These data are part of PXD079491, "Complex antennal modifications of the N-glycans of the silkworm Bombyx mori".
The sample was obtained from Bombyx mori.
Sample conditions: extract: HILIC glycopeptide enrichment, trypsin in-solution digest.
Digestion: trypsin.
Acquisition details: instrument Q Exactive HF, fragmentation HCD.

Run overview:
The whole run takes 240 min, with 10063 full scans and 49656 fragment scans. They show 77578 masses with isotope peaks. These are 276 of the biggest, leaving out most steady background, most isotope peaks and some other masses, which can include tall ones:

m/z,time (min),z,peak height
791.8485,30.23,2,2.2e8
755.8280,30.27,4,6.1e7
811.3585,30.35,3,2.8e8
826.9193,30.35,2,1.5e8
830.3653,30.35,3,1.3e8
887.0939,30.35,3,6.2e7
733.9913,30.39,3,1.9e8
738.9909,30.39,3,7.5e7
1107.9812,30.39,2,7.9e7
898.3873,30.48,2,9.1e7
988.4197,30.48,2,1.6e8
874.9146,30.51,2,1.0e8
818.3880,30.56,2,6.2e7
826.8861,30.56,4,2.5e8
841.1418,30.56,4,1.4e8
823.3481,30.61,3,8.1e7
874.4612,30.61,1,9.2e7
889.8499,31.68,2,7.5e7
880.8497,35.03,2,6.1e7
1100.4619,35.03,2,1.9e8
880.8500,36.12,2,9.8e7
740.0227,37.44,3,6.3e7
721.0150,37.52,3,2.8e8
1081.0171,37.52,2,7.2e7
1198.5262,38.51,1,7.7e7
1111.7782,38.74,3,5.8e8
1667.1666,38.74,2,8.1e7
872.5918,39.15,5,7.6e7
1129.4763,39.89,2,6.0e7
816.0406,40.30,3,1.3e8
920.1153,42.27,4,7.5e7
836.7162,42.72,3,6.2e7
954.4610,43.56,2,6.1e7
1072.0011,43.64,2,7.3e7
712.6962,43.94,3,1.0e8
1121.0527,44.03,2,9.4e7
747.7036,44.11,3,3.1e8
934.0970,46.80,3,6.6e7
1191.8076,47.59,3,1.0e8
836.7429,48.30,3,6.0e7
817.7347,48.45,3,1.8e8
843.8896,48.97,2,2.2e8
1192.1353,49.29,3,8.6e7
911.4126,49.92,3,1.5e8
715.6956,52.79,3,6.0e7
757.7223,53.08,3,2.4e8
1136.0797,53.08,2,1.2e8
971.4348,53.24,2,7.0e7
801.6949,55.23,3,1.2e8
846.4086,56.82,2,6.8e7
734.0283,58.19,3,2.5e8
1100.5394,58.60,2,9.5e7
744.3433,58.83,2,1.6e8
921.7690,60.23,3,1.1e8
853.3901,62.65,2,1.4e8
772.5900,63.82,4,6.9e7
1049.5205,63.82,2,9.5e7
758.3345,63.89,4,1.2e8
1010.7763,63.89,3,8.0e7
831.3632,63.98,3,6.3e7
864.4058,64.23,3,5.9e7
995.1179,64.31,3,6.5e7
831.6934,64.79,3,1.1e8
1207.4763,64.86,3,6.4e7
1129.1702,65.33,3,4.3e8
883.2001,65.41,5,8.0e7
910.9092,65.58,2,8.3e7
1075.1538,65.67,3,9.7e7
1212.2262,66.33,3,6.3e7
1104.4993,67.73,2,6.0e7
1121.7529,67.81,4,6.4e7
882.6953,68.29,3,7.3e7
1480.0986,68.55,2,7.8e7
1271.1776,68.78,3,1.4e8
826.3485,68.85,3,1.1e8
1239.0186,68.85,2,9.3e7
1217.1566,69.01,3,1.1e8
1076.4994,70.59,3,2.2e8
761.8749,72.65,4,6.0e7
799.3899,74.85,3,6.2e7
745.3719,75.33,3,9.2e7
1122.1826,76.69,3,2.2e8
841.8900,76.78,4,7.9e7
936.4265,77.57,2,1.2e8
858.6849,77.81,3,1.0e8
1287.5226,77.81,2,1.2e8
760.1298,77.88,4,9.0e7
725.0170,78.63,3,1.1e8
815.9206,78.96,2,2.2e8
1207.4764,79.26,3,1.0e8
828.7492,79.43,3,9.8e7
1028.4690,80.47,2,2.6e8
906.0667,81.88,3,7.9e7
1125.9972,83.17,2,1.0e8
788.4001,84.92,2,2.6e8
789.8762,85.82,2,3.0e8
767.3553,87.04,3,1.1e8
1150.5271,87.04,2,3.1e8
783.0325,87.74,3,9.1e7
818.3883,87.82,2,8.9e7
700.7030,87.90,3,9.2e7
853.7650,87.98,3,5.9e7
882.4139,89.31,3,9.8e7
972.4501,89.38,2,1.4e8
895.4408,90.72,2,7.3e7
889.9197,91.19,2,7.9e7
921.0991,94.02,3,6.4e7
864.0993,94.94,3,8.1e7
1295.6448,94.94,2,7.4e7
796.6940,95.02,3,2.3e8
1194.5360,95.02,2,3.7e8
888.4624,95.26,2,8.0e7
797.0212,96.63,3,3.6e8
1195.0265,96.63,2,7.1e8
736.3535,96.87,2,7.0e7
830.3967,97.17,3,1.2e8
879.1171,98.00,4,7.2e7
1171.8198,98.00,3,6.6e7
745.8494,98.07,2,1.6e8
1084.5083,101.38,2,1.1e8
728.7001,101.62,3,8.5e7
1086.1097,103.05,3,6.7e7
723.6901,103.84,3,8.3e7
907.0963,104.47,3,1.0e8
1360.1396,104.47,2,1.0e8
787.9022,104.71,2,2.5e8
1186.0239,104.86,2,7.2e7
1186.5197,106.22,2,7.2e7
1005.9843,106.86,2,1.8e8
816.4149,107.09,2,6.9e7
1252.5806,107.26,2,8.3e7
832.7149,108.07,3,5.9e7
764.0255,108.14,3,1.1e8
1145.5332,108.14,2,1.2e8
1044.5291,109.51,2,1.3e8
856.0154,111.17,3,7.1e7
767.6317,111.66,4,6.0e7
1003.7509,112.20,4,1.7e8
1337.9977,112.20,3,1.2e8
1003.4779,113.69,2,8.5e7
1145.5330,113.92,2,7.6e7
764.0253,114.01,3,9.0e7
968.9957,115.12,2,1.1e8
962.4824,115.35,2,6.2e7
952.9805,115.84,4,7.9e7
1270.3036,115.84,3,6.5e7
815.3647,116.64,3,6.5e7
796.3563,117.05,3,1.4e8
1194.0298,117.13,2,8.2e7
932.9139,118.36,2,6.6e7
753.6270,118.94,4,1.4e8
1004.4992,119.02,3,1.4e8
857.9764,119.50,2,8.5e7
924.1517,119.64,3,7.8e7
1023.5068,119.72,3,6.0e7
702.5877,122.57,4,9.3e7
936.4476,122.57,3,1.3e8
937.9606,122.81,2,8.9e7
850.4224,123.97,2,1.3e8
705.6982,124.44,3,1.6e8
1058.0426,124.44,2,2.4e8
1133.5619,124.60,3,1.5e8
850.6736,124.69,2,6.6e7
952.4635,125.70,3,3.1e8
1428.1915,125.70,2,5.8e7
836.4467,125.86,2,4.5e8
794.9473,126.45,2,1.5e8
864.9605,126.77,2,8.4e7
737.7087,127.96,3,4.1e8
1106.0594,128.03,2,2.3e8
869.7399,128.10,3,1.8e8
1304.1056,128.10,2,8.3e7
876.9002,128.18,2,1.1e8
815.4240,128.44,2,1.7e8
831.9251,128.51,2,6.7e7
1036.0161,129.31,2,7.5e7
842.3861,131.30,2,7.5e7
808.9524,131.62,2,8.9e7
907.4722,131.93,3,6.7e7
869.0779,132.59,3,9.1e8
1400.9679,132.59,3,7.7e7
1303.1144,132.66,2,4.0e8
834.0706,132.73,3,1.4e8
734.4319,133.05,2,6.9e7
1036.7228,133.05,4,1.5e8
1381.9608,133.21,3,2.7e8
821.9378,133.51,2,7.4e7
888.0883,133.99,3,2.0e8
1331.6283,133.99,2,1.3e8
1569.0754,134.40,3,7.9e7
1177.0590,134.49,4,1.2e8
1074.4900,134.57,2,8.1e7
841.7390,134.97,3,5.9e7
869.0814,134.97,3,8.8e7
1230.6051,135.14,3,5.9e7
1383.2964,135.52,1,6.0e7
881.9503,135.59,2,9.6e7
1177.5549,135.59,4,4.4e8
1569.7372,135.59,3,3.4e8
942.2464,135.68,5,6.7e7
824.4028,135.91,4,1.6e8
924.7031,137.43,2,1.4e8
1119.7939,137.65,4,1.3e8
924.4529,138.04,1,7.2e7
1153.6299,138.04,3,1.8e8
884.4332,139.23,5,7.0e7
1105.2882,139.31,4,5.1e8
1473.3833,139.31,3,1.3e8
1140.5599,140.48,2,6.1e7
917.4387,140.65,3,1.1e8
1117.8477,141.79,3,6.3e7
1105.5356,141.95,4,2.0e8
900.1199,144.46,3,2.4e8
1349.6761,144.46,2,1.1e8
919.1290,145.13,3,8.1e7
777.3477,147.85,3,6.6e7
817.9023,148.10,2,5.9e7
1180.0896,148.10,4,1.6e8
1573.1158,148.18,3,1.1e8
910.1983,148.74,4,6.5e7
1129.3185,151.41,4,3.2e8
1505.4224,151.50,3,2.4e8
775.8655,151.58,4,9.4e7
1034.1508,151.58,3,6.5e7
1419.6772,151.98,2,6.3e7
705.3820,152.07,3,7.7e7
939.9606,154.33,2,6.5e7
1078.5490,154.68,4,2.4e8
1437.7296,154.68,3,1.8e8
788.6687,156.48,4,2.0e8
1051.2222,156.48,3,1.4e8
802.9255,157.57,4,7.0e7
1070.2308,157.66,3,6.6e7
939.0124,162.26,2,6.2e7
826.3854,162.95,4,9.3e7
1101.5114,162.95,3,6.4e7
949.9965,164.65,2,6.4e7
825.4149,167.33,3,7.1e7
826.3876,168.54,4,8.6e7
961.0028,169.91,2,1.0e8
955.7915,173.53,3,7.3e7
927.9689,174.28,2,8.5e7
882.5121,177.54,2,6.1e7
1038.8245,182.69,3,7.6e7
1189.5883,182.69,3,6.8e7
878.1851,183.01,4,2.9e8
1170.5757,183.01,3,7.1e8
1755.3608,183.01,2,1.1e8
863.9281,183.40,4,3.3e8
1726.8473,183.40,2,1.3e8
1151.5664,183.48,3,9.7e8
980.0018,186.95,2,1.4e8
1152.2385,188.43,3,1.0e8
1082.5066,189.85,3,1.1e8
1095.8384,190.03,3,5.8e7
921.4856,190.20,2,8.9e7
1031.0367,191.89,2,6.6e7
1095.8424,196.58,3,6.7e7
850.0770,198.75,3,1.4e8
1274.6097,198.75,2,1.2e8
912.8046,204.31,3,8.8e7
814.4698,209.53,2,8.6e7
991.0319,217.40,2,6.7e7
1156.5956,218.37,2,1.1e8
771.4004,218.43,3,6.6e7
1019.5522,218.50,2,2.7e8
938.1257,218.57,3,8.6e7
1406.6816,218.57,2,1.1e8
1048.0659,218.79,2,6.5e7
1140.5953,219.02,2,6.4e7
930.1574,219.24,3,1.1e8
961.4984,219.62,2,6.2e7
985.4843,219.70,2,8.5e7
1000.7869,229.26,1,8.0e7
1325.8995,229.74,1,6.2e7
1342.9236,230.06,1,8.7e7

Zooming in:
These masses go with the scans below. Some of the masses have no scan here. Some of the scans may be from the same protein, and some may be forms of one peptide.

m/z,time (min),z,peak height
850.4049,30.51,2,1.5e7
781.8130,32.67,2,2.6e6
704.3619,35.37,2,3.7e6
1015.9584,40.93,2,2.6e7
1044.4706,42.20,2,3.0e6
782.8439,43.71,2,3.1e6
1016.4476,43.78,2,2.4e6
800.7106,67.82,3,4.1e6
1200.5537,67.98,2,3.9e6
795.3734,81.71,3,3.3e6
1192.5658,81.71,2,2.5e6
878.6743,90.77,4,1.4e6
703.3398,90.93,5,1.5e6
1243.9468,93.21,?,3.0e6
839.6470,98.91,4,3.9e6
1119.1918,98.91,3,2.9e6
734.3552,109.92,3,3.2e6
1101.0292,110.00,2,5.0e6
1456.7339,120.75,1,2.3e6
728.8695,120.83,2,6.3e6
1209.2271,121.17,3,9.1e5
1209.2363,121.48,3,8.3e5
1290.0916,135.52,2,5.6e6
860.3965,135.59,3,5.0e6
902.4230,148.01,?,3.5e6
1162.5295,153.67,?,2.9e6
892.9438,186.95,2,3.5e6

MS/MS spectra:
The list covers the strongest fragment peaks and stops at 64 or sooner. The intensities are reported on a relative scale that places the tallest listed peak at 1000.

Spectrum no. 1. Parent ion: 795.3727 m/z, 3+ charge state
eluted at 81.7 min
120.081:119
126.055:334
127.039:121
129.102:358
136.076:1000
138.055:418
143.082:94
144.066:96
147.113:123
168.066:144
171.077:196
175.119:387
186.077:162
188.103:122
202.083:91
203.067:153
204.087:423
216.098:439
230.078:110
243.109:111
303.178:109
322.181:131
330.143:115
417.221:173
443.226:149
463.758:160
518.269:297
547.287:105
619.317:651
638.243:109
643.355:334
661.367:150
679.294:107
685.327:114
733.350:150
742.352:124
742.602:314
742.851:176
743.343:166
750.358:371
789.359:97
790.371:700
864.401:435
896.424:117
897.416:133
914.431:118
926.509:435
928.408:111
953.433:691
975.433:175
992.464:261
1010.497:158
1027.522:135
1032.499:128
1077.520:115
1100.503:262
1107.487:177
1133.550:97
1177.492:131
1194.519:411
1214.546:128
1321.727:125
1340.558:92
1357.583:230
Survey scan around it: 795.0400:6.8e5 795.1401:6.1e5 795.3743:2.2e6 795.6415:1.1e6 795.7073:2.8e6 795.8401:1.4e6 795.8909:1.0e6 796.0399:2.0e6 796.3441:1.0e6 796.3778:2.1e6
Matched peaks:
175.119 y1 +R
303.178 y2 +Q
417.221 y3 +N
518.269 y4 +T
619.317 y5 +T
750.358 y6 +M
864.401 y7 +N
992.464 y8 +Q
1107.487 y9 +D
1194.519 y10 +S
1357.583 y11 +Y
679.294 y11^2+
216.098 b2 +NT
330.143 b3 +N
443.226 b4 +I
685.327 b6 +NQ
914.431 b8 +QT
1027.522 b9 +L
975.433 y8-NH3
1177.492 y10-NH3
1340.558 y11-NH3
896.424 b8-H2O
897.416 b8-NH3
1010.497 b9-NH3
188.103 a2
789.359 prec-H2O^3+
203.067 internal SD
243.109 internal NQ
136.076 Imm-Y
Best hit: NTNINQQTLYSDQNMTTNQR, near certain, 99%

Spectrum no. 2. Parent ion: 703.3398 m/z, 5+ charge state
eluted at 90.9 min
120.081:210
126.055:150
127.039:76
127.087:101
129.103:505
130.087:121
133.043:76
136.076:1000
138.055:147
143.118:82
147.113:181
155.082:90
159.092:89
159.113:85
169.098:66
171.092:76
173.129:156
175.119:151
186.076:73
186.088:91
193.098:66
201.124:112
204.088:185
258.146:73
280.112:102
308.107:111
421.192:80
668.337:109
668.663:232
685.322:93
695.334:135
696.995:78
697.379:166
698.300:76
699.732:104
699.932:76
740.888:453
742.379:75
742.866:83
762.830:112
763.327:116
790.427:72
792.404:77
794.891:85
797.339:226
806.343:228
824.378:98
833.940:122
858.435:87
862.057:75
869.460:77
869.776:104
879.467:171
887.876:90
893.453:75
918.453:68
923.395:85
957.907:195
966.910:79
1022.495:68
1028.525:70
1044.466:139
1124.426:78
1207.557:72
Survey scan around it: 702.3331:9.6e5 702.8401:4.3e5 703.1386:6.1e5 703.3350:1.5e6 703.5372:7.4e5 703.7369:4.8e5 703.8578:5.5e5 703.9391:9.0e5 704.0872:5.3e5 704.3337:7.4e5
Matched peaks:
147.113 y1 +K
879.467 y8
697.379 y13^2+
740.888 y14^2+ +S
790.427 y15^2+ +V
833.940 y16^2+ +S
869.460 y17^2+ +A
698.300 b12^2+
762.830 b13^2+ +E
806.343 b14^2+ +S
887.876 b15^2+ +Y
923.395 b16^2+ +A
966.910 b17^2+ +S
129.103 y1-H2O
130.087 y1-NH3
797.339 b14-H2O^2+
957.907 b17-H2O^2+
699.732 prec-NH3^5+
258.146 internal ASV
136.076 Imm-Y
159.092 Imm-W
699.932 prec-NH3^5+ M+1
763.327 b13^2+ M+1
Best hit: REWGDAQEHATNESYASVSGTDIKPQSAYSVK with an M+1 precursor, very likely, 90%

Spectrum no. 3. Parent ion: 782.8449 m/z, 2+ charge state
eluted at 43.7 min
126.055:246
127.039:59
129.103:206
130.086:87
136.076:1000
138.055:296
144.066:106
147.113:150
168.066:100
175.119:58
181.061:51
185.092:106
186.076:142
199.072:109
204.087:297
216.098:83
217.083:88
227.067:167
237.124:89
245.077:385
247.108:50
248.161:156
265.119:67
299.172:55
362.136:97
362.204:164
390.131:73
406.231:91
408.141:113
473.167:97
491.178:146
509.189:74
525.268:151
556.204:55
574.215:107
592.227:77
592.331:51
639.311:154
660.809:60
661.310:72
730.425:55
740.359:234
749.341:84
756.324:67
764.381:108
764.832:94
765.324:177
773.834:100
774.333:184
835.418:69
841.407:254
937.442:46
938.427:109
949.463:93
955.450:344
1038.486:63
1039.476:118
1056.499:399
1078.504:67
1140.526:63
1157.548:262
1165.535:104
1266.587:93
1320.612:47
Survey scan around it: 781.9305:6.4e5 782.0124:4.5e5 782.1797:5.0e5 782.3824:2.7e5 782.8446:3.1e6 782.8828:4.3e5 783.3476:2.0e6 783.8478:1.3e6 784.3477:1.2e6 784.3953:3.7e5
Matched peaks:
147.113 y1 +K
248.161 y2 +T
362.204 y3 +N
525.268 y4 +Y
639.311 y5 +N
740.359 y6 +T
841.407 y7 +T
955.450 y8 +N
1056.499 y9 +T
1157.548 y10 +T
1320.612 y11 +Y
660.809 y11^2+
245.077 b2 +ED
408.141 b3 +Y
509.189 b4 +T
129.103 y1-H2O
130.086 y1-NH3
937.442 y8-H2O
938.427 y8-NH3
1038.486 y9-H2O
1039.476 y9-NH3
1140.526 y10-NH3
227.067 b2-H2O
390.131 b3-H2O
491.178 b4-H2O
592.227 b5-H2O
217.083 a2
773.834 prec-H2O^2+
774.333 prec-NH3^2+
216.098 internal TN
237.124 internal YT-CO
247.108 internal YT-H2O
265.119 internal YT
136.076 Imm-Y
661.310 y11^2+ M+1
Best hit: EDYTTNTTNYNTK, near certain, 99%

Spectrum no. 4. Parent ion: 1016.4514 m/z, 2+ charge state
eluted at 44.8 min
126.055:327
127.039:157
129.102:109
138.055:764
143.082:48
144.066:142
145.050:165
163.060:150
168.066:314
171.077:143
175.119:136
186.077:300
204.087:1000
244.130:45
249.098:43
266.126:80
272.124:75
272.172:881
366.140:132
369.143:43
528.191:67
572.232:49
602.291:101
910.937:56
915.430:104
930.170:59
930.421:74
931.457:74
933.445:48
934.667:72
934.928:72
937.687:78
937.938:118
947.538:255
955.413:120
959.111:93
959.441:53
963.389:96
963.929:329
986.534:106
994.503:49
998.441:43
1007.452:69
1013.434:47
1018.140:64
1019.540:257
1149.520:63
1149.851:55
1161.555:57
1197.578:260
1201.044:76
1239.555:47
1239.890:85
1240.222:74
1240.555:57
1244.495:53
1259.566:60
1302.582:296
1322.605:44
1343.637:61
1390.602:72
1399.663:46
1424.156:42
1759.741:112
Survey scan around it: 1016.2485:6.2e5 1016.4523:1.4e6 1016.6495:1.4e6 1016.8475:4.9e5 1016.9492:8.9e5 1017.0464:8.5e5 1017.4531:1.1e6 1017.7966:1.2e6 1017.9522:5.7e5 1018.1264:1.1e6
Matched peaks:
175.119 y1 +R
272.172 y2 +P
266.126 b2 +HQ
1013.434 b9
1759.741 b16
572.232 y5-NH3
249.098 b2-NH3
1007.452 prec-NH3^2+
Best hit: HQQSTSTQDQLTSSDDPR with an M+1 precursor, toss-up, 50%; else HQQSTSTQDQ[+0.9840]LTSSDDPR, long shot, 5%
A deamidated peptide is hard to tell from a heavier isotope of the unmodified one.

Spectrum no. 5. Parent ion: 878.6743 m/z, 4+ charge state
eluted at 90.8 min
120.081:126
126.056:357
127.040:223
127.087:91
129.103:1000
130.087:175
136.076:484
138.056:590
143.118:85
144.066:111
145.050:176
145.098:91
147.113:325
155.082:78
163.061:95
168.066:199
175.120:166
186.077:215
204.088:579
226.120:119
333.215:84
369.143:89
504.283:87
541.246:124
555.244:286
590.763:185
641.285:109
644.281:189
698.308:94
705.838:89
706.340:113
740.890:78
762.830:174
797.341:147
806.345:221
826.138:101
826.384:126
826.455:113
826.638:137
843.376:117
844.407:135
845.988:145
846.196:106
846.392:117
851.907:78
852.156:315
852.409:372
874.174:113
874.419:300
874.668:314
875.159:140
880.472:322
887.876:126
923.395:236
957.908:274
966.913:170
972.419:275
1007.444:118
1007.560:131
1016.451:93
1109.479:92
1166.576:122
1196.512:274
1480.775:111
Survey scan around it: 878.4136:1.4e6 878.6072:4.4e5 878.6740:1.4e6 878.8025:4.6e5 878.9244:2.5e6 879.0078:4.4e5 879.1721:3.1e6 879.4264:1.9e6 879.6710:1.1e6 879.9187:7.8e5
Matched peaks:
147.113 y1 +K
333.215 y3 +SV
1007.560 y9
504.283 y9^2+
1480.775 y14
740.890 y14^2+
1166.576 y22^2+
644.281 b5
843.376 b7 +AQ
972.419 b8 +E
1109.479 b9 +H
555.244 b9^2+
590.763 b10^2+ +A
641.285 b11^2+ +T
698.308 b12^2+ +N
762.830 b13^2+ +E
806.345 b14^2+ +S
887.876 b15^2+ +Y
923.395 b16^2+ +A
966.913 b17^2+ +S
1016.451 b18^2+ +V
1196.512 b22^2+
129.103 y1-H2O
130.087 y1-NH3
797.341 b14-H2O^2+
957.908 b17-H2O^2+
1007.444 b18-H2O^2+
874.174 prec-H2O^4+
874.419 prec-NH3^4+
226.120 internal PQ
136.076 Imm-Y
874.668 prec-NH3^4+ M+1
Best hit: REWGDAQEHATNESYASVSGTDIKPQSAYSVK, near certain, 99%

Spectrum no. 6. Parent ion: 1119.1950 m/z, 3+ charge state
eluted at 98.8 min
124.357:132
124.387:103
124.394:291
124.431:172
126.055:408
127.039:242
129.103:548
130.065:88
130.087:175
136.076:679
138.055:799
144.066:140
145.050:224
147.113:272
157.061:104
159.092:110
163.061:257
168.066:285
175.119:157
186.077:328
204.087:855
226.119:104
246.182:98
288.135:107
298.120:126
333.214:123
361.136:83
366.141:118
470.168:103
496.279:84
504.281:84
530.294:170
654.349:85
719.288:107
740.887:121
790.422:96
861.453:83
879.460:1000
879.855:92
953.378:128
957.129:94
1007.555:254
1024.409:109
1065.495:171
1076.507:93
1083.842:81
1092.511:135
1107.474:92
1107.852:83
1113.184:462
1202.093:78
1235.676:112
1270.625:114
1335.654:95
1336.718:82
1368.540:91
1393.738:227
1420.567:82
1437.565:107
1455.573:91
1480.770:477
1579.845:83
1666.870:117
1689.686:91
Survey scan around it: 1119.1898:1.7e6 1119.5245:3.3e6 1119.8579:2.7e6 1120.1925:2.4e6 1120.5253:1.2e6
Against scan 5, this peptide measures about 156.10 Da lighter. The peaks in common include scan 5's y1, y3, y9, y9^2+, y14 and y14^2+. Shifted by that mass: scan 5's b9 to 953.378 (b8 here).
Matched peaks:
147.113 y1 +K
246.182 y2 +V
333.214 y3 +S
496.279 y4 +Y
654.349 y6 +SA
879.460 y8 +PQ
1007.555 y9 +K
504.281 y9^2+
1235.676 y11 +DI
1336.718 y12 +T
1393.738 y13 +G
1480.770 y14 +S
740.887 y14^2+
1579.845 y15 +V
790.422 y15^2+
1666.870 y16 +S
1202.093 y23^2+
1270.625 y24^2+ +H
953.378 b8
1024.409 b9 +A
1368.540 b12 +TNE
1455.573 b13 +S
1689.686 b15 +YA
129.103 y1-H2O
130.087 y1-NH3
861.453 y8-H2O
298.120 b2-H2O
470.168 b4-H2O
1437.565 b13-H2O
719.288 b13-H2O^2+
879.855 b16-H2O^2+
288.135 a2
1113.184 prec-H2O^3+
226.119 internal PQ
361.136 internal SGTD
136.076 Imm-Y
159.092 Imm-W
Best hit: EWGDAQEHATNESYASVSGTDIKPQSAYSVK, near certain, 99%

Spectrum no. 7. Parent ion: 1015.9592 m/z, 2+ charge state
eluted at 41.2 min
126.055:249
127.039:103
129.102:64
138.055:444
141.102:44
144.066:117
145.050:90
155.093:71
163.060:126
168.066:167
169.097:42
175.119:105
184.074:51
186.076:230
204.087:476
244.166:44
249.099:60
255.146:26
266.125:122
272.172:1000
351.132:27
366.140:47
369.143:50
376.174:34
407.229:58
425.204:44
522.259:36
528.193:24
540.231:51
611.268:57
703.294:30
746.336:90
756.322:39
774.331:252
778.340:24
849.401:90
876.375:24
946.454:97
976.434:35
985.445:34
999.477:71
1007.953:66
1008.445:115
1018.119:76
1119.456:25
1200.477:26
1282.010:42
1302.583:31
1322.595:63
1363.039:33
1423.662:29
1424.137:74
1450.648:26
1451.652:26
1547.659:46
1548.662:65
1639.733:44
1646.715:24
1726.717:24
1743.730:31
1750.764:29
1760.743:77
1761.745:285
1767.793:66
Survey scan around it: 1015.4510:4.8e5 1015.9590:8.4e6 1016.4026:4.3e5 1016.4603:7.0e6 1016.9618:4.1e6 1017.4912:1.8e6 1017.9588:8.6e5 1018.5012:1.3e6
Matched peaks:
175.119 y1 +R
272.172 y2 +P
266.125 b2 +HQ
255.146 y2-NH3
249.099 b2-NH3
376.174 b3-H2O
Best hit: HQQSTSTQDQLTSSDDPR, toss-up, 60%

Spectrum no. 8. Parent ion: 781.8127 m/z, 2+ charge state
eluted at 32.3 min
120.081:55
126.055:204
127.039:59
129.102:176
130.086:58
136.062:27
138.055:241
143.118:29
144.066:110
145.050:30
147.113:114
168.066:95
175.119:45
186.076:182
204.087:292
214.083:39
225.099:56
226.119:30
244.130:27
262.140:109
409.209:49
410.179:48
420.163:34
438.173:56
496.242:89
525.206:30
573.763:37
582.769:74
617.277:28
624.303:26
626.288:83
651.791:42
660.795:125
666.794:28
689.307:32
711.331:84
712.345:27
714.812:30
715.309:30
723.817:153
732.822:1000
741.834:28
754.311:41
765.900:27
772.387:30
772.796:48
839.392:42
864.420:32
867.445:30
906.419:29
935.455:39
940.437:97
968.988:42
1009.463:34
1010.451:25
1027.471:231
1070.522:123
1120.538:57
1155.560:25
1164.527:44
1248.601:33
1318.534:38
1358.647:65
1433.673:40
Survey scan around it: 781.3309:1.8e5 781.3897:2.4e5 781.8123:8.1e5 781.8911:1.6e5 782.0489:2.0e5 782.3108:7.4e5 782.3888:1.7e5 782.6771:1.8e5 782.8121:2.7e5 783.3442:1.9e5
Matched peaks:
147.113 y1 +K
262.140 y2 +D
409.209 y3 +F
496.242 y4 +S
624.303 y5 +Q
711.331 y6 +S
839.392 y7 +Q
940.437 y8 +T
1027.471 y9 +S
1164.527 y10 +H
582.769 y10^2+
626.288 y11^2+ +S
129.102 y1-H2O
130.086 y1-NH3
244.130 y2-H2O
1009.463 y9-H2O
1010.451 y9-NH3
573.763 y10-H2O^2+
617.277 y11-H2O^2+
660.795 y12-H3PO4^2+
689.307 y13-H3PO4^2+
214.083 b3-H3PO4
438.173 b5-H3PO4
525.206 b6-H3PO4
754.311 b8-H3PO4
1318.534 b13-H3PO4
732.822 prec-H3PO4^2+
225.099 internal SH
120.081 Imm-F
Best hit: SGS[+79.9663]SHSTQSQSFDK, toss-up, 55%; else SGSS[+79.9663]HSTQSQSFDK, toss-up, 45%
The site of the modification is ambiguous.

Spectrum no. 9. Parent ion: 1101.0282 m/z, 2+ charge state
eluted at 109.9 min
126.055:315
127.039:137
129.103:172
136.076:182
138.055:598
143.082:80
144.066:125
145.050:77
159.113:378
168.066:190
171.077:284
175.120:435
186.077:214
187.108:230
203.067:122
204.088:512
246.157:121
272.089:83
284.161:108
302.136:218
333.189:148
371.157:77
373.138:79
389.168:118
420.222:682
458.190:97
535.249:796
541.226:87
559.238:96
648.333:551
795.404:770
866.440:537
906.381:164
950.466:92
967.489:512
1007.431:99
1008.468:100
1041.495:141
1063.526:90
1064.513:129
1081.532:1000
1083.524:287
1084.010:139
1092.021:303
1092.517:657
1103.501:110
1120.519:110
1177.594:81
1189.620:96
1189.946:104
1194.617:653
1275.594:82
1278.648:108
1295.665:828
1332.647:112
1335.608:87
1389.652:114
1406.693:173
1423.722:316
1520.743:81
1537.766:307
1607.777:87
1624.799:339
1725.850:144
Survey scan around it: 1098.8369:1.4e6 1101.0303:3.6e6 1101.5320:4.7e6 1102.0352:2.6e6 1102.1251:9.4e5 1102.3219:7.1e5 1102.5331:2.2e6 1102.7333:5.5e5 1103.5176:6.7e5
Matched peaks:
175.120 y1 +R
246.157 y2 +A
333.189 y3 +S
420.222 y4 +S
535.249 y5 +D
648.333 y6 +I
795.404 y7 +F
866.440 y8 +A
967.489 y9 +T
1081.532 y10 +N
1194.617 y11 +L
1295.665 y12 +T
1423.722 y13 +Q
1537.766 y14 +N
1624.799 y15 +S
1725.850 y16 +T
950.466 y18^2+ +SS
187.108 b2 +SV
302.136 b3 +D
389.168 b4 +S
906.381 b9
1007.431 b10 +T
1120.519 b11 +L
1335.608 b13 +NT
1063.526 y10-H2O
1064.513 y10-NH3
1177.594 y11-NH3
1278.648 y12-NH3
1406.693 y13-NH3
1520.743 y14-NH3
1607.777 y15-NH3
371.157 b4-H2O
458.190 b5-H2O
559.238 b6-H2O
159.113 a2
1092.021 prec-H2O^2+
1092.517 prec-NH3^2+
203.067 internal DS
Best hit: SVDSSTSNQTLNTAFIDSSAR, near certain, 99%

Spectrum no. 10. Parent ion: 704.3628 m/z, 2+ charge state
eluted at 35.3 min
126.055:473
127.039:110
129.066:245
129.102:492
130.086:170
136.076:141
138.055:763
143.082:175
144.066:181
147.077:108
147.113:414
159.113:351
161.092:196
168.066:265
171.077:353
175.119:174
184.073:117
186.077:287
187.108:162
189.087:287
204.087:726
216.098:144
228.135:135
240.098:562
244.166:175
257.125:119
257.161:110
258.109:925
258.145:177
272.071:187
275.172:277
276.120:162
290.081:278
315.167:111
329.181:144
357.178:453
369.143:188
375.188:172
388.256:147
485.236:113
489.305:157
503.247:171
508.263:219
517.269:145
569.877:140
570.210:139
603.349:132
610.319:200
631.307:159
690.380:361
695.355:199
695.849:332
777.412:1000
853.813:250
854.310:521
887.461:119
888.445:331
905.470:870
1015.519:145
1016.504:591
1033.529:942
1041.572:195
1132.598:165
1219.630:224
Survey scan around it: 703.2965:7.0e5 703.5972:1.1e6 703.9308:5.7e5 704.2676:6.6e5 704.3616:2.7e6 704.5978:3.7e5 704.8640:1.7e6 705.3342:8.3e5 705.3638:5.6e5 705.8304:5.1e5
Matched peaks:
147.113 y1 +K
275.172 y2 +Q
388.256 y3 +L
489.305 y4 +T
603.349 y5 +N
690.380 y6 +S
777.412 y7 +S
905.470 y8 +Q
1033.529 y9 +Q
517.269 y9^2+
1132.598 y10 +V
1219.630 y11 +S
610.319 y11^2+
189.087 b2 +ST
276.120 b3 +S
375.188 b4 +V
503.247 b5 +Q
631.307 b6 +Q
129.102 y1-H2O
130.086 y1-NH3
257.161 y2-H2O
258.145 y2-NH3
887.461 y8-H2O
888.445 y8-NH3
1015.519 y9-H2O
1016.504 y9-NH3
508.263 y9-H2O^2+
171.077 b2-H2O
258.109 b3-H2O
357.178 b4-H2O
485.236 b5-H2O
161.092 a2
695.355 prec-H2O^2+
695.849 prec-NH3^2+
159.113 internal SV-CO
187.108 internal SV
216.098 internal QS
228.135 internal VQ
257.125 internal QQ
315.167 internal SVQ
329.181 internal NTL
Best hit: STSVQQSSNTLQK, near certain, 99%

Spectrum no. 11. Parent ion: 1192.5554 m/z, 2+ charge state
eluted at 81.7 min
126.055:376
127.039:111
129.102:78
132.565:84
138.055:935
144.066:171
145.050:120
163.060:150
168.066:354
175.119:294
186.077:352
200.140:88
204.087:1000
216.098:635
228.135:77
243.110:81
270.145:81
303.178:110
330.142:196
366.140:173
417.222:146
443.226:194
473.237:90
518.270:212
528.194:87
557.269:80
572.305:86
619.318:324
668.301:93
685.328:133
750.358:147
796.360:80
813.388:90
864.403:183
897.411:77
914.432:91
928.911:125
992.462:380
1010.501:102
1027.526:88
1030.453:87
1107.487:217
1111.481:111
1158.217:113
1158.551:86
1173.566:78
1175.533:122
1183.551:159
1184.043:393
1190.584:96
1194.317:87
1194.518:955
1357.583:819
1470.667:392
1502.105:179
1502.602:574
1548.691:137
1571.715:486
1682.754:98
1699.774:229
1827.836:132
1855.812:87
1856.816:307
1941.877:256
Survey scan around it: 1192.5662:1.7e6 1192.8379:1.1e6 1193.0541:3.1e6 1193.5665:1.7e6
The same neutral mass as scan 1, in a different charge state and at about the same time. Shared peaks include that scan's y4, y5, y6, y7, y8, y9, y10 and y11.
Matched peaks:
175.119 y1 +R
303.178 y2 +Q
417.222 y3 +N
518.270 y4 +T
619.318 y5 +T
750.358 y6 +M
864.403 y7 +N
992.462 y8 +Q
1107.487 y9 +D
1194.518 y10 +S
1357.583 y11 +Y
1470.667 y12 +L
1571.715 y13 +T
1699.774 y14 +Q
1827.836 y15 +Q
1941.877 y16 +N
216.098 b2 +NT
330.142 b3 +N
443.226 b4 +I
557.269 b5 +N
685.328 b6 +Q
813.388 b7 +Q
914.432 b8 +T
1027.526 b9 +L
1190.584 b10 +Y
1682.754 y14-NH3
668.301 b6-NH3
796.360 b7-NH3
897.411 b8-NH3
1010.501 b9-NH3
1173.566 b10-NH3
1183.551 prec-H2O^2+
1184.043 prec-NH3^2+
200.140 internal NI-CO
228.135 internal NI
243.110 internal NQ
Best hit: NTNINQQTLYSDQNMTTNQR, near certain, 99%

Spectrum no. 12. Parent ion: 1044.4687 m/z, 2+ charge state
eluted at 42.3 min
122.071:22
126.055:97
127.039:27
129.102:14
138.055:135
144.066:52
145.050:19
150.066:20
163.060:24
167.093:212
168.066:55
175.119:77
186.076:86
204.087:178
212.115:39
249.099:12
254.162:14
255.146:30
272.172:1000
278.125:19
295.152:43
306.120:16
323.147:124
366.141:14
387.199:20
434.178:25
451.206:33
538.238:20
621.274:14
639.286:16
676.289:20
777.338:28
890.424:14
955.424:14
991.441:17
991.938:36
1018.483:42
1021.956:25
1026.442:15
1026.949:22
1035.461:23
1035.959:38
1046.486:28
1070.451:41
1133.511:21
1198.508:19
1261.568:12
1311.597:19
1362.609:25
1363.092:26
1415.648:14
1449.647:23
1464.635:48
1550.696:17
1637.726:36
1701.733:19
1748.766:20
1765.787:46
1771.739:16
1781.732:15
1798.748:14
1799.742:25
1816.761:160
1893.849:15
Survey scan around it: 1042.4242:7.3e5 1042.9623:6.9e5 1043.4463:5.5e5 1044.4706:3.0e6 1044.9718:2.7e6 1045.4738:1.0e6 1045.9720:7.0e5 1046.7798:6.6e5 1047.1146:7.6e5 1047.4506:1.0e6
Matched peaks:
175.119 y1 +R
272.172 y2 +P
387.199 y3 +D
676.289 y6 +SSD
777.338 y7 +T
890.424 y8 +L
1018.483 y9 +Q
1133.511 y10 +D
1261.568 y11 +Q
1362.609 y12 +T
1449.647 y13 +S
1550.696 y14 +T
1637.726 y15 +S
1765.787 y16 +Q
1893.849 y17 +Q
323.147 b2 +H[+57.0215]Q
451.206 b3 +Q
538.238 b4 +S
639.286 b5 +T
955.424 b8 +STQ
1070.451 b9 +D
1198.508 b10 +Q
1311.597 b11 +L
1701.733 b15
1816.761 b16 +D
254.162 y2-H2O
255.146 y2-NH3
1748.766 y16-NH3
306.120 b2-NH3
434.178 b3-NH3
621.274 b5-H2O
1798.748 b16-H2O
1799.742 b16-NH3
167.093 a1
295.152 a2
1035.461 prec-H2O^2+
1035.959 prec-NH3^2+
Best hit: H[+57.0215]QQSTSTQDQLTSSDDPR, toss-up, 45%; else [+57.0215]-HQQSTSTQDQLTSSDDPR, toss-up, 45%
The site of the modification is ambiguous.

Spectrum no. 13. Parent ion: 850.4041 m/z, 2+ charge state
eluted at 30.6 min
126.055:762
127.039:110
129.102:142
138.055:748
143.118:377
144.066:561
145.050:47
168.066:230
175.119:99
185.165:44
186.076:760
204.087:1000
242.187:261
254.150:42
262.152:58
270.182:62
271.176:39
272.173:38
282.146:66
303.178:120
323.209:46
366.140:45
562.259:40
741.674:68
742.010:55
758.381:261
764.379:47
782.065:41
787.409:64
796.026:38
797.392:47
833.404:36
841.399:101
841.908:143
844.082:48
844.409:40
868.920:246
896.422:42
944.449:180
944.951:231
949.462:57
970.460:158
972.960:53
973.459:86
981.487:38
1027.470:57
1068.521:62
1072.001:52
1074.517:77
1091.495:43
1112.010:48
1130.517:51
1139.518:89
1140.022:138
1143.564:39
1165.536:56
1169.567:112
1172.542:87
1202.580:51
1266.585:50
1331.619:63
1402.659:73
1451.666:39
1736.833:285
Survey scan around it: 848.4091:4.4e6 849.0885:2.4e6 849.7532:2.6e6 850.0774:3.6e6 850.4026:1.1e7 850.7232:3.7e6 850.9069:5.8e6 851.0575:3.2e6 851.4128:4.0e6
Matched peaks:
981.487 y10
1068.521 y11 +S
1169.567 y12 +T
129.102 y1-H2O
841.399 prec-H2O^2+
841.908 prec-H2O^2+ M+1
Best hit: QSSEVTSSSSASTSVQK, toss-up, 60%

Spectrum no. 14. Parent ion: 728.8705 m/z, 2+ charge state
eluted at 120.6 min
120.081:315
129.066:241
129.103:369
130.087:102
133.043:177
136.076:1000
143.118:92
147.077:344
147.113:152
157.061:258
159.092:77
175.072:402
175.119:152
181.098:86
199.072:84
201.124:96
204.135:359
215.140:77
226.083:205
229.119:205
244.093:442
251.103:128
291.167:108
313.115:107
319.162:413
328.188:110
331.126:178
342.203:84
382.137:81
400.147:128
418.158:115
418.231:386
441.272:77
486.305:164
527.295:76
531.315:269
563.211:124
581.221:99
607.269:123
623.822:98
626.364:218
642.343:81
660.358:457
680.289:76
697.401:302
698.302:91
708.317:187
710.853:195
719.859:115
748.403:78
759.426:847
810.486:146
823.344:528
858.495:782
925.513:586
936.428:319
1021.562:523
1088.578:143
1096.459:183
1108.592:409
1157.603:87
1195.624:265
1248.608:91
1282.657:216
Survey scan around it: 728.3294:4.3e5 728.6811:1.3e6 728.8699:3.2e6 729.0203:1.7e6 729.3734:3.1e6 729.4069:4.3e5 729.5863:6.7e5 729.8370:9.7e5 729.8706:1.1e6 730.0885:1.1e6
Matched peaks:
147.113 y1 +K
204.135 y2 +G
319.162 y3 +D
418.231 y4 +V
531.315 y5 +I
660.358 y6 +E
759.426 y7 +V
858.495 y8 +V
1021.562 y9 +Y
1108.592 y10 +S
1195.624 y11 +S
1282.657 y12 +S
175.072 b2 +SS
698.302 b7
129.103 y1-H2O
130.087 y1-NH3
642.343 y6-H2O
157.061 b2-H2O
244.093 b3-H2O
331.126 b4-H2O
418.158 b5-H2O
581.221 b6-H2O
680.289 b7-H2O
147.077 a2
719.859 prec-H2O^2+
201.124 internal VE-CO
229.119 internal VE
251.103 internal SY
328.188 internal VVE
342.203 internal VEI
441.272 internal VVEI
136.076 Imm-Y
Best hit: SSSSSYVVEIVDGK, near certain, 99%
Likely interfering peptide: GRAELVALDYC[+57.0215]IDTSNDGSK, 3+, precursor 728.68. Ions: y3 291.167, b5 527.295, y6 607.269, b6 626.364, b7 697.401, y7 708.317, b8 810.486, y8 823.344, b9 925.513, y9 936.428, b10 1088.578, y10 1096.459, b11 1248.608

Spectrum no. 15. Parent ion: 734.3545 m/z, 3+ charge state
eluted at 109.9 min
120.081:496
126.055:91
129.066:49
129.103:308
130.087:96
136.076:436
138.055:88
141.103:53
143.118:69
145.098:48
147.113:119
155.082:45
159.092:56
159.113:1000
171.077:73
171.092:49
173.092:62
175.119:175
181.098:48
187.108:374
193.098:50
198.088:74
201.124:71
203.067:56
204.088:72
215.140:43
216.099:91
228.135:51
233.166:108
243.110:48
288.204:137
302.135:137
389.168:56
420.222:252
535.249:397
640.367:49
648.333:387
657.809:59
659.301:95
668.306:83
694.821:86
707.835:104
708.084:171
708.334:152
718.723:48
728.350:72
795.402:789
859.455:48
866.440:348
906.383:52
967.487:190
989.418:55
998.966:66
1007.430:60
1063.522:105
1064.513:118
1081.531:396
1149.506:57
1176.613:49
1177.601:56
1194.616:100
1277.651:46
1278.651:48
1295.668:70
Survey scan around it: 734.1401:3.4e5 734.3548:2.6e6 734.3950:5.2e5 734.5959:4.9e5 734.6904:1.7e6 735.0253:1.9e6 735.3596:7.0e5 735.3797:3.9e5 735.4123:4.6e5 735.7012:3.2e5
The same neutral mass as scan 9, at another charge and at about the same time. The peaks in common include that scan's y5, y6, y7, y8, y9, y10, y11 and y12.
Matched peaks:
175.119 y1 +R
420.222 y4 +SSA
535.249 y5 +D
648.333 y6 +I
795.402 y7 +F
866.440 y8 +A
967.487 y9 +T
1081.531 y10 +N
1194.616 y11 +L
1295.668 y12 +T
187.108 b2 +SV
302.135 b3 +D
389.168 b4 +S
906.383 b9
1007.430 b10 +T
1063.522 y10-H2O
1064.513 y10-NH3
1176.613 y11-H2O
1277.651 y12-H2O
998.966 y19-H2O^2+
989.418 b10-H2O
159.113 a2
728.350 prec-H2O^3+
145.098 internal TA-CO
155.082 internal TA-H2O
173.092 internal TA
198.088 internal NT-H2O
203.067 internal DS
215.140 internal TL
216.099 internal NT
228.135 internal LN
243.110 internal NQ
120.081 Imm-F
1278.651 y12-H2O M+1
Best hit: SVDSSTSNQTLNTAFIDSSAR, near certain, 99%

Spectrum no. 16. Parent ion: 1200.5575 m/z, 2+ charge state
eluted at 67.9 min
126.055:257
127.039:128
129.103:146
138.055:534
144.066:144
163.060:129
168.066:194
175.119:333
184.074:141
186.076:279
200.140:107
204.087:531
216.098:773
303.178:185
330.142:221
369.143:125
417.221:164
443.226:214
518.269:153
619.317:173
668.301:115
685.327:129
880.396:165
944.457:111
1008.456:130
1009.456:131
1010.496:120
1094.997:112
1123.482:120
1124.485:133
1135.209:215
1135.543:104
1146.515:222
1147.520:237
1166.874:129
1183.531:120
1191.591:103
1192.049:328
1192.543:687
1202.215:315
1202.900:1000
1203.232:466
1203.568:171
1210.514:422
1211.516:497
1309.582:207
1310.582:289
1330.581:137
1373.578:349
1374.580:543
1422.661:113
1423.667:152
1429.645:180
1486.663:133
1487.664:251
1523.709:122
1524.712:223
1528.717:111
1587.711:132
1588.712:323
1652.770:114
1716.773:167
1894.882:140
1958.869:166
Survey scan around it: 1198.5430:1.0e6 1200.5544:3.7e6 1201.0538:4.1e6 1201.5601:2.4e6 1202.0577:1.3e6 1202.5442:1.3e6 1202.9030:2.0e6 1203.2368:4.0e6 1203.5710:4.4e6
Against scan 1, the neutral mass is about 16.00 Da heavier. Shared peaks include scan 1's b3, b4, b6, y1, y2, y3, y4 and y5. Shifted by that mass: scan 1's y7 to 880.396, y8 to 1008.456, y9 to 1123.482, y10 to 1210.514, y11 to 1373.578.
Matched peaks:
175.119 y1 +R
303.178 y2 +Q
417.221 y3 +N
518.269 y4 +T
619.317 y5 +T
880.396 y7 +NM[+15.9949]
1008.456 y8 +Q
1123.482 y9 +D
1210.514 y10 +S
1373.578 y11 +Y
1486.663 y12 +L
1587.711 y13 +T
216.098 b2 +NT
330.142 b3 +N
443.226 b4 +I
685.327 b6 +NQ
944.457 y8-CH4SO
1146.515 y10-CH4SO
1309.582 y11-CH4SO
1422.661 y12-CH4SO
1523.709 y13-CH4SO
668.301 b6-NH3
1010.496 b9-NH3
1009.456 y8 M+1
1124.485 y9 M+1
1147.520 y10-CH4SO M+1
1211.516 y10 M+1
1310.582 y11-CH4SO M+1
1374.580 y11 M+1
1423.667 y12-CH4SO M+1
1524.712 y13-CH4SO M+1
Best hit: NTNINQQTLYSDQNM[+15.9949]TTNQR, near certain, 99%

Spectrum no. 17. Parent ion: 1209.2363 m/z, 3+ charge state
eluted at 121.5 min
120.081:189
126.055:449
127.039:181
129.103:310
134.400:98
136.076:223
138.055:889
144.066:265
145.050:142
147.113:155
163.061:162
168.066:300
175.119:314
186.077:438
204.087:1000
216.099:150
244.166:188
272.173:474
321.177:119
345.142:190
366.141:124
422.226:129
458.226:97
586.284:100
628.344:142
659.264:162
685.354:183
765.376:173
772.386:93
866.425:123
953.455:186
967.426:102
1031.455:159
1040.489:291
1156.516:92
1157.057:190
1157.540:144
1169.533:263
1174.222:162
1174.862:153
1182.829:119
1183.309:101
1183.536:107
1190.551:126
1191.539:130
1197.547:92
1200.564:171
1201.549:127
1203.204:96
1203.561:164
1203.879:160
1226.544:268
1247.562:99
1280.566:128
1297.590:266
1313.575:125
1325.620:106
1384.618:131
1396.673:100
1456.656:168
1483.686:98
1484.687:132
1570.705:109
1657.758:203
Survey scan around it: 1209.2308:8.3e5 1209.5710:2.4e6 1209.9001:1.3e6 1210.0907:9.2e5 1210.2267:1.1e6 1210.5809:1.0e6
Matched peaks:
147.113 y1 +K
321.177 y3 +SS
422.226 y4 +T
765.376 y7 +SQQ
866.425 y8 +T
953.455 y9 +S
1040.489 y10 +S
1169.533 y11 +E
1297.590 y12 +Q
1483.686 y14 +SV
1657.758 y16 +SS
216.099 b2 +SQ
345.142 b3 +E
458.226 b4 +L
586.284 b5 +Q
685.354 b6 +V
772.386 b7 +S
1247.562 b11
129.103 y1-H2O
1280.566 y12-NH3
1203.204 prec-H2O^3+
120.081 Imm-F
1484.687 y14 M+1
Best hit: SQELQVSDMTQSTTGEFVSSSVQESSTSQQTSSK, near certain, 99%

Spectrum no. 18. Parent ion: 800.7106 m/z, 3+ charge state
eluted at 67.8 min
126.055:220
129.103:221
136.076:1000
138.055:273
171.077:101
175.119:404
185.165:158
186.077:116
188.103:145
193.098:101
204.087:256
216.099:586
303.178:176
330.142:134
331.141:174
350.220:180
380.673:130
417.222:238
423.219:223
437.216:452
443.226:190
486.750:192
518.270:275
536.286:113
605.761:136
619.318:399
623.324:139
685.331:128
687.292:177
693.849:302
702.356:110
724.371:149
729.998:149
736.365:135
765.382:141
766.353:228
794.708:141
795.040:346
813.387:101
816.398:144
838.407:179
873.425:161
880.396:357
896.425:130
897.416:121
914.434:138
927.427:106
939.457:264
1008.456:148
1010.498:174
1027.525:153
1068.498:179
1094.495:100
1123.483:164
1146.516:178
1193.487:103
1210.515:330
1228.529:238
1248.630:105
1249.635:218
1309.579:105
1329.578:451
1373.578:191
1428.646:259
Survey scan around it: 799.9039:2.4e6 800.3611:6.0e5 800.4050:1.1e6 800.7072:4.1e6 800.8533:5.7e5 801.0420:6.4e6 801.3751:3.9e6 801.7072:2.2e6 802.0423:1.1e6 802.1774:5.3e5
Same neutral mass as scan 16, in a different charge state and at about the same time. Recurring here: that scan's y3, y4, y5, y7, y8, y9, y10 and y11.
Matched peaks:
175.119 y1 +R
303.178 y2 +Q
417.222 y3 +N
518.270 y4 +T
619.318 y5 +T
766.353 y6 +M[+15.9949]
880.396 y7 +N
1008.456 y8 +Q
1123.483 y9 +D
1210.515 y10 +S
605.761 y10^2+
1373.578 y11 +Y
687.292 y11^2+
216.099 b2 +NT
330.142 b3 +N
443.226 b4 +I
685.331 b6 +NQ
813.387 b7 +Q
914.434 b8 +T
1027.525 b9 +L
702.356 y6-CH4SO
816.398 y7-CH4SO
1146.516 y10-CH4SO
1193.487 y10-NH3
1309.579 y11-CH4SO
896.425 b8-H2O
897.416 b8-NH3
1010.498 b9-NH3
188.103 a2
136.076 Imm-Y
Best hit: NTNINQQTLYSDQNM[+15.9949]TTNQR, near certain, 99%
Likely interfering peptide: VLHEAEGHVVTC[+57.0215]ETNTGEVYR, 3+, precursor 800.70. Ions: b3 350.220, b7 736.365, y7 838.407, b8 873.425, y8 939.457, y9 1068.498, y10 1228.529, y11 1329.578, y12 1428.646

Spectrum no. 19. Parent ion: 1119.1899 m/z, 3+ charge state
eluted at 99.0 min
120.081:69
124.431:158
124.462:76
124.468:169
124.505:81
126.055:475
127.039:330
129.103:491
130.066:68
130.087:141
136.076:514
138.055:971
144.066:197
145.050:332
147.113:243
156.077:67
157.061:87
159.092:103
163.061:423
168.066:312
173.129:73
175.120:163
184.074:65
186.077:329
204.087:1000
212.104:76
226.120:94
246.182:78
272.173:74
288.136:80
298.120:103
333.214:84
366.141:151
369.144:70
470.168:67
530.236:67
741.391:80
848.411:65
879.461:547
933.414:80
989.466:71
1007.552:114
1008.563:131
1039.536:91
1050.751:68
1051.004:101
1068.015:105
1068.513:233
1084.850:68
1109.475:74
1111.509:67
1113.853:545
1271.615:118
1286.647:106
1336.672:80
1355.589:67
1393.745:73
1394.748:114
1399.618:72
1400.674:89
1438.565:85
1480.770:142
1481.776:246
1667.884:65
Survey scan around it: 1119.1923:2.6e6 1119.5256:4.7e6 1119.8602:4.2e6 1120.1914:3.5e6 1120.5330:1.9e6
Same precursor as scan 6 and at about the same time. Shared peaks include that scan's y1, y2, y3, y8, y9, y13 and y14.
Matched peaks:
147.113 y1 +K
246.182 y2 +V
333.214 y3 +S
879.461 y8
1007.552 y9 +K
1393.745 y13
1480.770 y14 +S
129.103 y1-H2O
130.087 y1-NH3
298.120 b2-H2O
470.168 b4-H2O
1438.565 b13-NH3
288.136 a2
136.076 Imm-Y
159.092 Imm-W
1008.563 y9 M+1
1394.748 y13 M+1
1481.776 y14 M+1
Best hit: EWGDAQEHATNESYASVSGTDIKPQSAYSVK, toss-up, 60%

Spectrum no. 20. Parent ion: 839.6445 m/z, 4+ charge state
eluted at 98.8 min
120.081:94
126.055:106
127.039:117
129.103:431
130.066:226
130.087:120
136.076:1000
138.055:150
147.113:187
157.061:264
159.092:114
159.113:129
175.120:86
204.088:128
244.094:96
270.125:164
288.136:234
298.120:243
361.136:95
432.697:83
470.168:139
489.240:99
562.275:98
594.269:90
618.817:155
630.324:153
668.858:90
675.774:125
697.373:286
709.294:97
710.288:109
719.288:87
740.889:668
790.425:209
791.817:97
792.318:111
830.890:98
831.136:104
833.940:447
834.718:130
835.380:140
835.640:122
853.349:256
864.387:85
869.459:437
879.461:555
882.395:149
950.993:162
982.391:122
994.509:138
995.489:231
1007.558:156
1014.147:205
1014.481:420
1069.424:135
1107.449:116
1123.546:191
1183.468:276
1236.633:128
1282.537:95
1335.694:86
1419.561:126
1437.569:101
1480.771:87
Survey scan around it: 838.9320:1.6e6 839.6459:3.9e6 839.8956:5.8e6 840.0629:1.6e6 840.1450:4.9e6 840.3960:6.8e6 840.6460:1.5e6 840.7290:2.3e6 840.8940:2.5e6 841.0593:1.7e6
The same neutral mass as scan 6, at another charge and at about the same time. Recurring here: that scan's y1, y8, y9, y14, y14^2+ and y15^2+.
Matched peaks:
147.113 y1 +K
879.461 y8
1007.558 y9 +K
668.858 y12^2+ +TDI
697.373 y13^2+ +G
1480.771 y14 +S
740.889 y14^2+
790.425 y15^2+ +V
833.940 y16^2+ +S
869.459 y17^2+ +A
950.993 y18^2+ +Y
994.509 y19^2+ +S
1014.147 y29^3+
129.103 y1-H2O
130.087 y1-NH3
298.120 b2-H2O
470.168 b4-H2O
1107.449 b10-H2O
675.774 b12-H2O^2+
1437.569 b13-H2O
719.288 b13-H2O^2+
288.136 a2
835.380 prec-NH3^4+
244.094 internal NE
361.136 internal SGTD
136.076 Imm-Y
159.092 Imm-W
1014.481 y29^3+ M+1
Best hit: EWGDAQEHATNESYASVSGTDIKPQSAYSVK, very likely, 90%
Likely interfering peptide: RTDTGSYTIQLVNSEGSDSATC[+57.0215]R, 3+, precursor 840.06. Ions: y1 175.120, y5 594.269, y6 709.294, y8 853.349, b8 882.395, y9 982.391, b9 995.489, y10 1069.424, b10 1123.546, y11 1183.468, b11 1236.633, y12 1282.537, b12 1335.694

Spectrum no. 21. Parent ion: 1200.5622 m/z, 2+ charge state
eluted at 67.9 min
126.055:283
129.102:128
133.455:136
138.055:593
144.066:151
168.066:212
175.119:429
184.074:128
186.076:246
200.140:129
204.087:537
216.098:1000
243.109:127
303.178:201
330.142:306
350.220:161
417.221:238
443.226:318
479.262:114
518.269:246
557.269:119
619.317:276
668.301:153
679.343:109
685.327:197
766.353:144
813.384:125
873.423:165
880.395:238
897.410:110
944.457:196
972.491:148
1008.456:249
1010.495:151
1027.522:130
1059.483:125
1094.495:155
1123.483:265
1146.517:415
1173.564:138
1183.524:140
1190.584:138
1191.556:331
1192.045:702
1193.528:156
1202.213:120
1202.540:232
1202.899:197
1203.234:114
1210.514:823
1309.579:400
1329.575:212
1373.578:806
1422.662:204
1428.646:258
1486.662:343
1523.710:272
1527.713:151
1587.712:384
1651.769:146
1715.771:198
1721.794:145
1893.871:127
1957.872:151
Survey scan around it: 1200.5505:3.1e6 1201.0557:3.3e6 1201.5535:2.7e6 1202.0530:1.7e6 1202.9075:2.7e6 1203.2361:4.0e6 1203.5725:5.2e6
Same neutral mass as scan 18, in a different charge state and at about the same time. Recurring here: that scan's y4, y5, y6, y7, y8, y9, y10 and y11.
Matched peaks:
175.119 y1 +R
303.178 y2 +Q
417.221 y3 +N
518.269 y4 +T
619.317 y5 +T
766.353 y6 +M[+15.9949]
880.395 y7 +N
1008.456 y8 +Q
1123.483 y9 +D
1210.514 y10 +S
1373.578 y11 +Y
1486.662 y12 +L
1587.712 y13 +T
1715.771 y14 +Q
1957.872 y16 +NQ
216.098 b2 +NT
330.142 b3 +N
443.226 b4 +I
557.269 b5 +N
685.327 b6 +Q
813.384 b7 +Q
1027.522 b9 +TL
1190.584 b10 +Y
944.457 y8-CH4SO
1059.483 y9-CH4SO
1146.517 y10-CH4SO
1309.579 y11-CH4SO
1422.662 y12-CH4SO
1523.710 y13-CH4SO
1651.769 y14-CH4SO
1893.871 y16-CH4SO
668.301 b6-NH3
897.410 b8-NH3
1010.495 b9-NH3
1173.564 b10-NH3
1192.045 prec-NH3^2+
243.109 internal NQ
Best hit: NTNINQQTLYSDQNM[+15.9949]TTNQR, near certain, 99%

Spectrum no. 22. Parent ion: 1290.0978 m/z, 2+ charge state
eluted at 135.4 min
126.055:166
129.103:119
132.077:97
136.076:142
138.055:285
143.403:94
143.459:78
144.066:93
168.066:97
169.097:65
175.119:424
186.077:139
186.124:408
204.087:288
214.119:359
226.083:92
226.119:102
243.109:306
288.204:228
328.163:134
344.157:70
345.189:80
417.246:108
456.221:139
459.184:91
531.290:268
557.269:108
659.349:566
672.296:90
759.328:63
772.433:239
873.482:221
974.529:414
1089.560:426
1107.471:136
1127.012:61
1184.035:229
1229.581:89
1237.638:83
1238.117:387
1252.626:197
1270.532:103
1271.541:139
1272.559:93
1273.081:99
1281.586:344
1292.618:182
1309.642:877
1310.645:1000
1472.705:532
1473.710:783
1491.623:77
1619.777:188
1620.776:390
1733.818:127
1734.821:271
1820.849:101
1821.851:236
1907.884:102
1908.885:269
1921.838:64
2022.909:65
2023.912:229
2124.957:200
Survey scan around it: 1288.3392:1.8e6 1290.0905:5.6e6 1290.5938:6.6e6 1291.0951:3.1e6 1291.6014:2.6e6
Matched peaks:
175.119 y1 +R
288.204 y2 +L
417.246 y3 +E
531.290 y4 +N
659.349 y5 +Q
772.433 y6 +I
873.482 y7 +T
974.529 y8 +T
1089.560 y9 +D
1252.626 y10 +Y
1309.642 y11 +G
1472.705 y12 +Y
1619.777 y13 +F
1733.818 y14 +N
1820.849 y15 +S
1907.884 y16 +S
2022.909 y17 +D
214.119 b2 +NV
328.163 b3 +N
456.221 b4 +Q
557.269 b5 +T
672.296 b6 +D
759.328 b7 +S
1107.471 b10 +SNF
1270.532 b11 +Y
1292.618 y11-NH3
186.124 a2
1281.586 prec-NH3^2+
243.109 internal NQ
344.157 internal NQT
459.184 internal NQTD
136.076 Imm-Y
1271.541 b11 M+1
1310.645 y11 M+1
1473.710 y12 M+1
Best hit: NVNQTDSSNFYGYDTTIQNELR, near certain, 99%

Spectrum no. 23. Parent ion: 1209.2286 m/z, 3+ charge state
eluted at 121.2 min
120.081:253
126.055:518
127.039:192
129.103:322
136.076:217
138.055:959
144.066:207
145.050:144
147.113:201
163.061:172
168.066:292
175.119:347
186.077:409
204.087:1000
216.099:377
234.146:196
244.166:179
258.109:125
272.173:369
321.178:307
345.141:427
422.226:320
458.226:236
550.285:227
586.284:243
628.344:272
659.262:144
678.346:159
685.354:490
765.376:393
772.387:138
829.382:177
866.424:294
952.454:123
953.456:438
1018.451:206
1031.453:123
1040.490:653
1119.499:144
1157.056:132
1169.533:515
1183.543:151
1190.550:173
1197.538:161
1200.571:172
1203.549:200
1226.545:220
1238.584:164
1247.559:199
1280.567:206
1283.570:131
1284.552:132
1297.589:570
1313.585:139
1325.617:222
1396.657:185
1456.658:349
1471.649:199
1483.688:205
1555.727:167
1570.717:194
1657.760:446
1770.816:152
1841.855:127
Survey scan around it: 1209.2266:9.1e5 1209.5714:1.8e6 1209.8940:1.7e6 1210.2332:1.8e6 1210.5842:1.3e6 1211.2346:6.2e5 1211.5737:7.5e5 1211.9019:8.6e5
The same precursor as scan 17 and at about the same time. Recurring here: that scan's y7, y8, y9, y10, y11, y12, y14 and y16.
Matched peaks:
147.113 y1 +K
234.146 y2 +S
321.178 y3 +S
422.226 y4 +T
550.285 y5 +Q
678.346 y6 +Q
765.376 y7 +S
866.424 y8 +T
953.456 y9 +S
1040.490 y10 +S
1169.533 y11 +E
1297.589 y12 +Q
1396.657 y13 +V
1483.688 y14 +S
1570.717 y15 +S
1657.760 y16 +S
829.382 y16^2+
952.454 y18^2+ +FV
216.099 b2 +SQ
345.141 b3 +E
458.226 b4 +L
586.284 b5 +Q
685.354 b6 +V
772.387 b7 +S
1018.451 b9 +DM
1119.499 b10 +T
1247.559 b11 +Q
129.103 y1-H2O
1280.567 y12-NH3
1203.549 prec-NH3^3+
258.109 internal QE
120.081 Imm-F
Best hit: SQELQVSDMTQSTTGEFVSSSVQESSTSQQTSSK, near certain, 99%

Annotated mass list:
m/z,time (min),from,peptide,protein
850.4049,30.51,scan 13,QSSEVTSSSSASTSVQK (uncertain),"Titin (A0A8R2R2V0), if the peptide is right"
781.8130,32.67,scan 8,SGS[+79.9663]SHSTQSQSFDK (site uncertain),Titin (A0A8R2R2V0)
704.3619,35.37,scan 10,STSVQQSSNTLQK,Titin (A0A8R2R2V0)
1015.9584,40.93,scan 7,HQQSTSTQDQLTSSDDPR (uncertain),"Titin (A0A8R2R2V0), if the peptide is right"
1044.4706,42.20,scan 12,H[+57.0215]QQSTSTQDQLTSSDDPR (site uncertain),Titin (A0A8R2R2V0)
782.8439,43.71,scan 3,EDYTTNTTNYNTK,Titin (A0A8R2R2V0)
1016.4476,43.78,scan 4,HQQSTSTQDQLTSSDDPR with an M+1 precursor (uncertain),"Titin (A0A8R2R2V0), if the peptide is right"
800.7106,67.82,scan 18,NTNINQQTLYSDQNM[+15.9949]TTNQR,Titin (A0A8R2R2V0)
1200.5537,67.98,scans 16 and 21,NTNINQQTLYSDQNM[+15.9949]TTNQR,Titin (A0A8R2R2V0)
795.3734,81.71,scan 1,NTNINQQTLYSDQNMTTNQR,Titin (A0A8R2R2V0)
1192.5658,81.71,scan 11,NTNINQQTLYSDQNMTTNQR,Titin (A0A8R2R2V0)
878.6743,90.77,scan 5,REWGDAQEHATNESYASVSGTDIKPQSAYSVK,Titin (A0A8R2R2V0)
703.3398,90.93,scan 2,REWGDAQEHATNESYASVSGTDIKPQSAYSVK with an M+1 precursor,Titin (A0A8R2R2V0)
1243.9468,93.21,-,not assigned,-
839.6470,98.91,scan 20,EWGDAQEHATNESYASVSGTDIKPQSAYSVK,Titin (A0A8R2R2V0)
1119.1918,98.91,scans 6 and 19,EWGDAQEHATNESYASVSGTDIKPQSAYSVK,Titin (A0A8R2R2V0)
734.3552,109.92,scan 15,SVDSSTSNQTLNTAFIDSSAR,Titin (A0A8R2R2V0)
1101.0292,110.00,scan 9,SVDSSTSNQTLNTAFIDSSAR,Titin (A0A8R2R2V0)
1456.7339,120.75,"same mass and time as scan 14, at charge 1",SSSSSYVVEIVDGK,Titin (A0A8R2R2V0)
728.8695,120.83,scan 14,SSSSSYVVEIVDGK,Titin (A0A8R2R2V0)
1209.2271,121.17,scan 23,SQELQVSDMTQSTTGEFVSSSVQESSTSQQTSSK,Titin (A0A8R2R2V0)
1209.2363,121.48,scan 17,SQELQVSDMTQSTTGEFVSSSVQESSTSQQTSSK,Titin (A0A8R2R2V0)
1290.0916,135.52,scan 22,NVNQTDSSNFYGYDTTIQNELR,Titin (A0A8R2R2V0)
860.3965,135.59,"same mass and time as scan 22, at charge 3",NVNQTDSSNFYGYDTTIQNELR,Titin (A0A8R2R2V0)
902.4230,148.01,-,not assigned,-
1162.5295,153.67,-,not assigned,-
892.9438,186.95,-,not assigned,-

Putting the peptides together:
- Scans 1, 2, 3, 5, 6, 8, 9, 10, 11, 12, 14, 15, 16, 17, 18, 20, 21, 22 and 23: 11 peptides of Titin (A0A8R2R2V0). These scans cover residues 30-42, 104-137, 151-185, 297-310, 319-350, 401-418, 440-472 and 507-528 of its 4171 residues. Scans 4, 7, 13 and 19 may belong here too.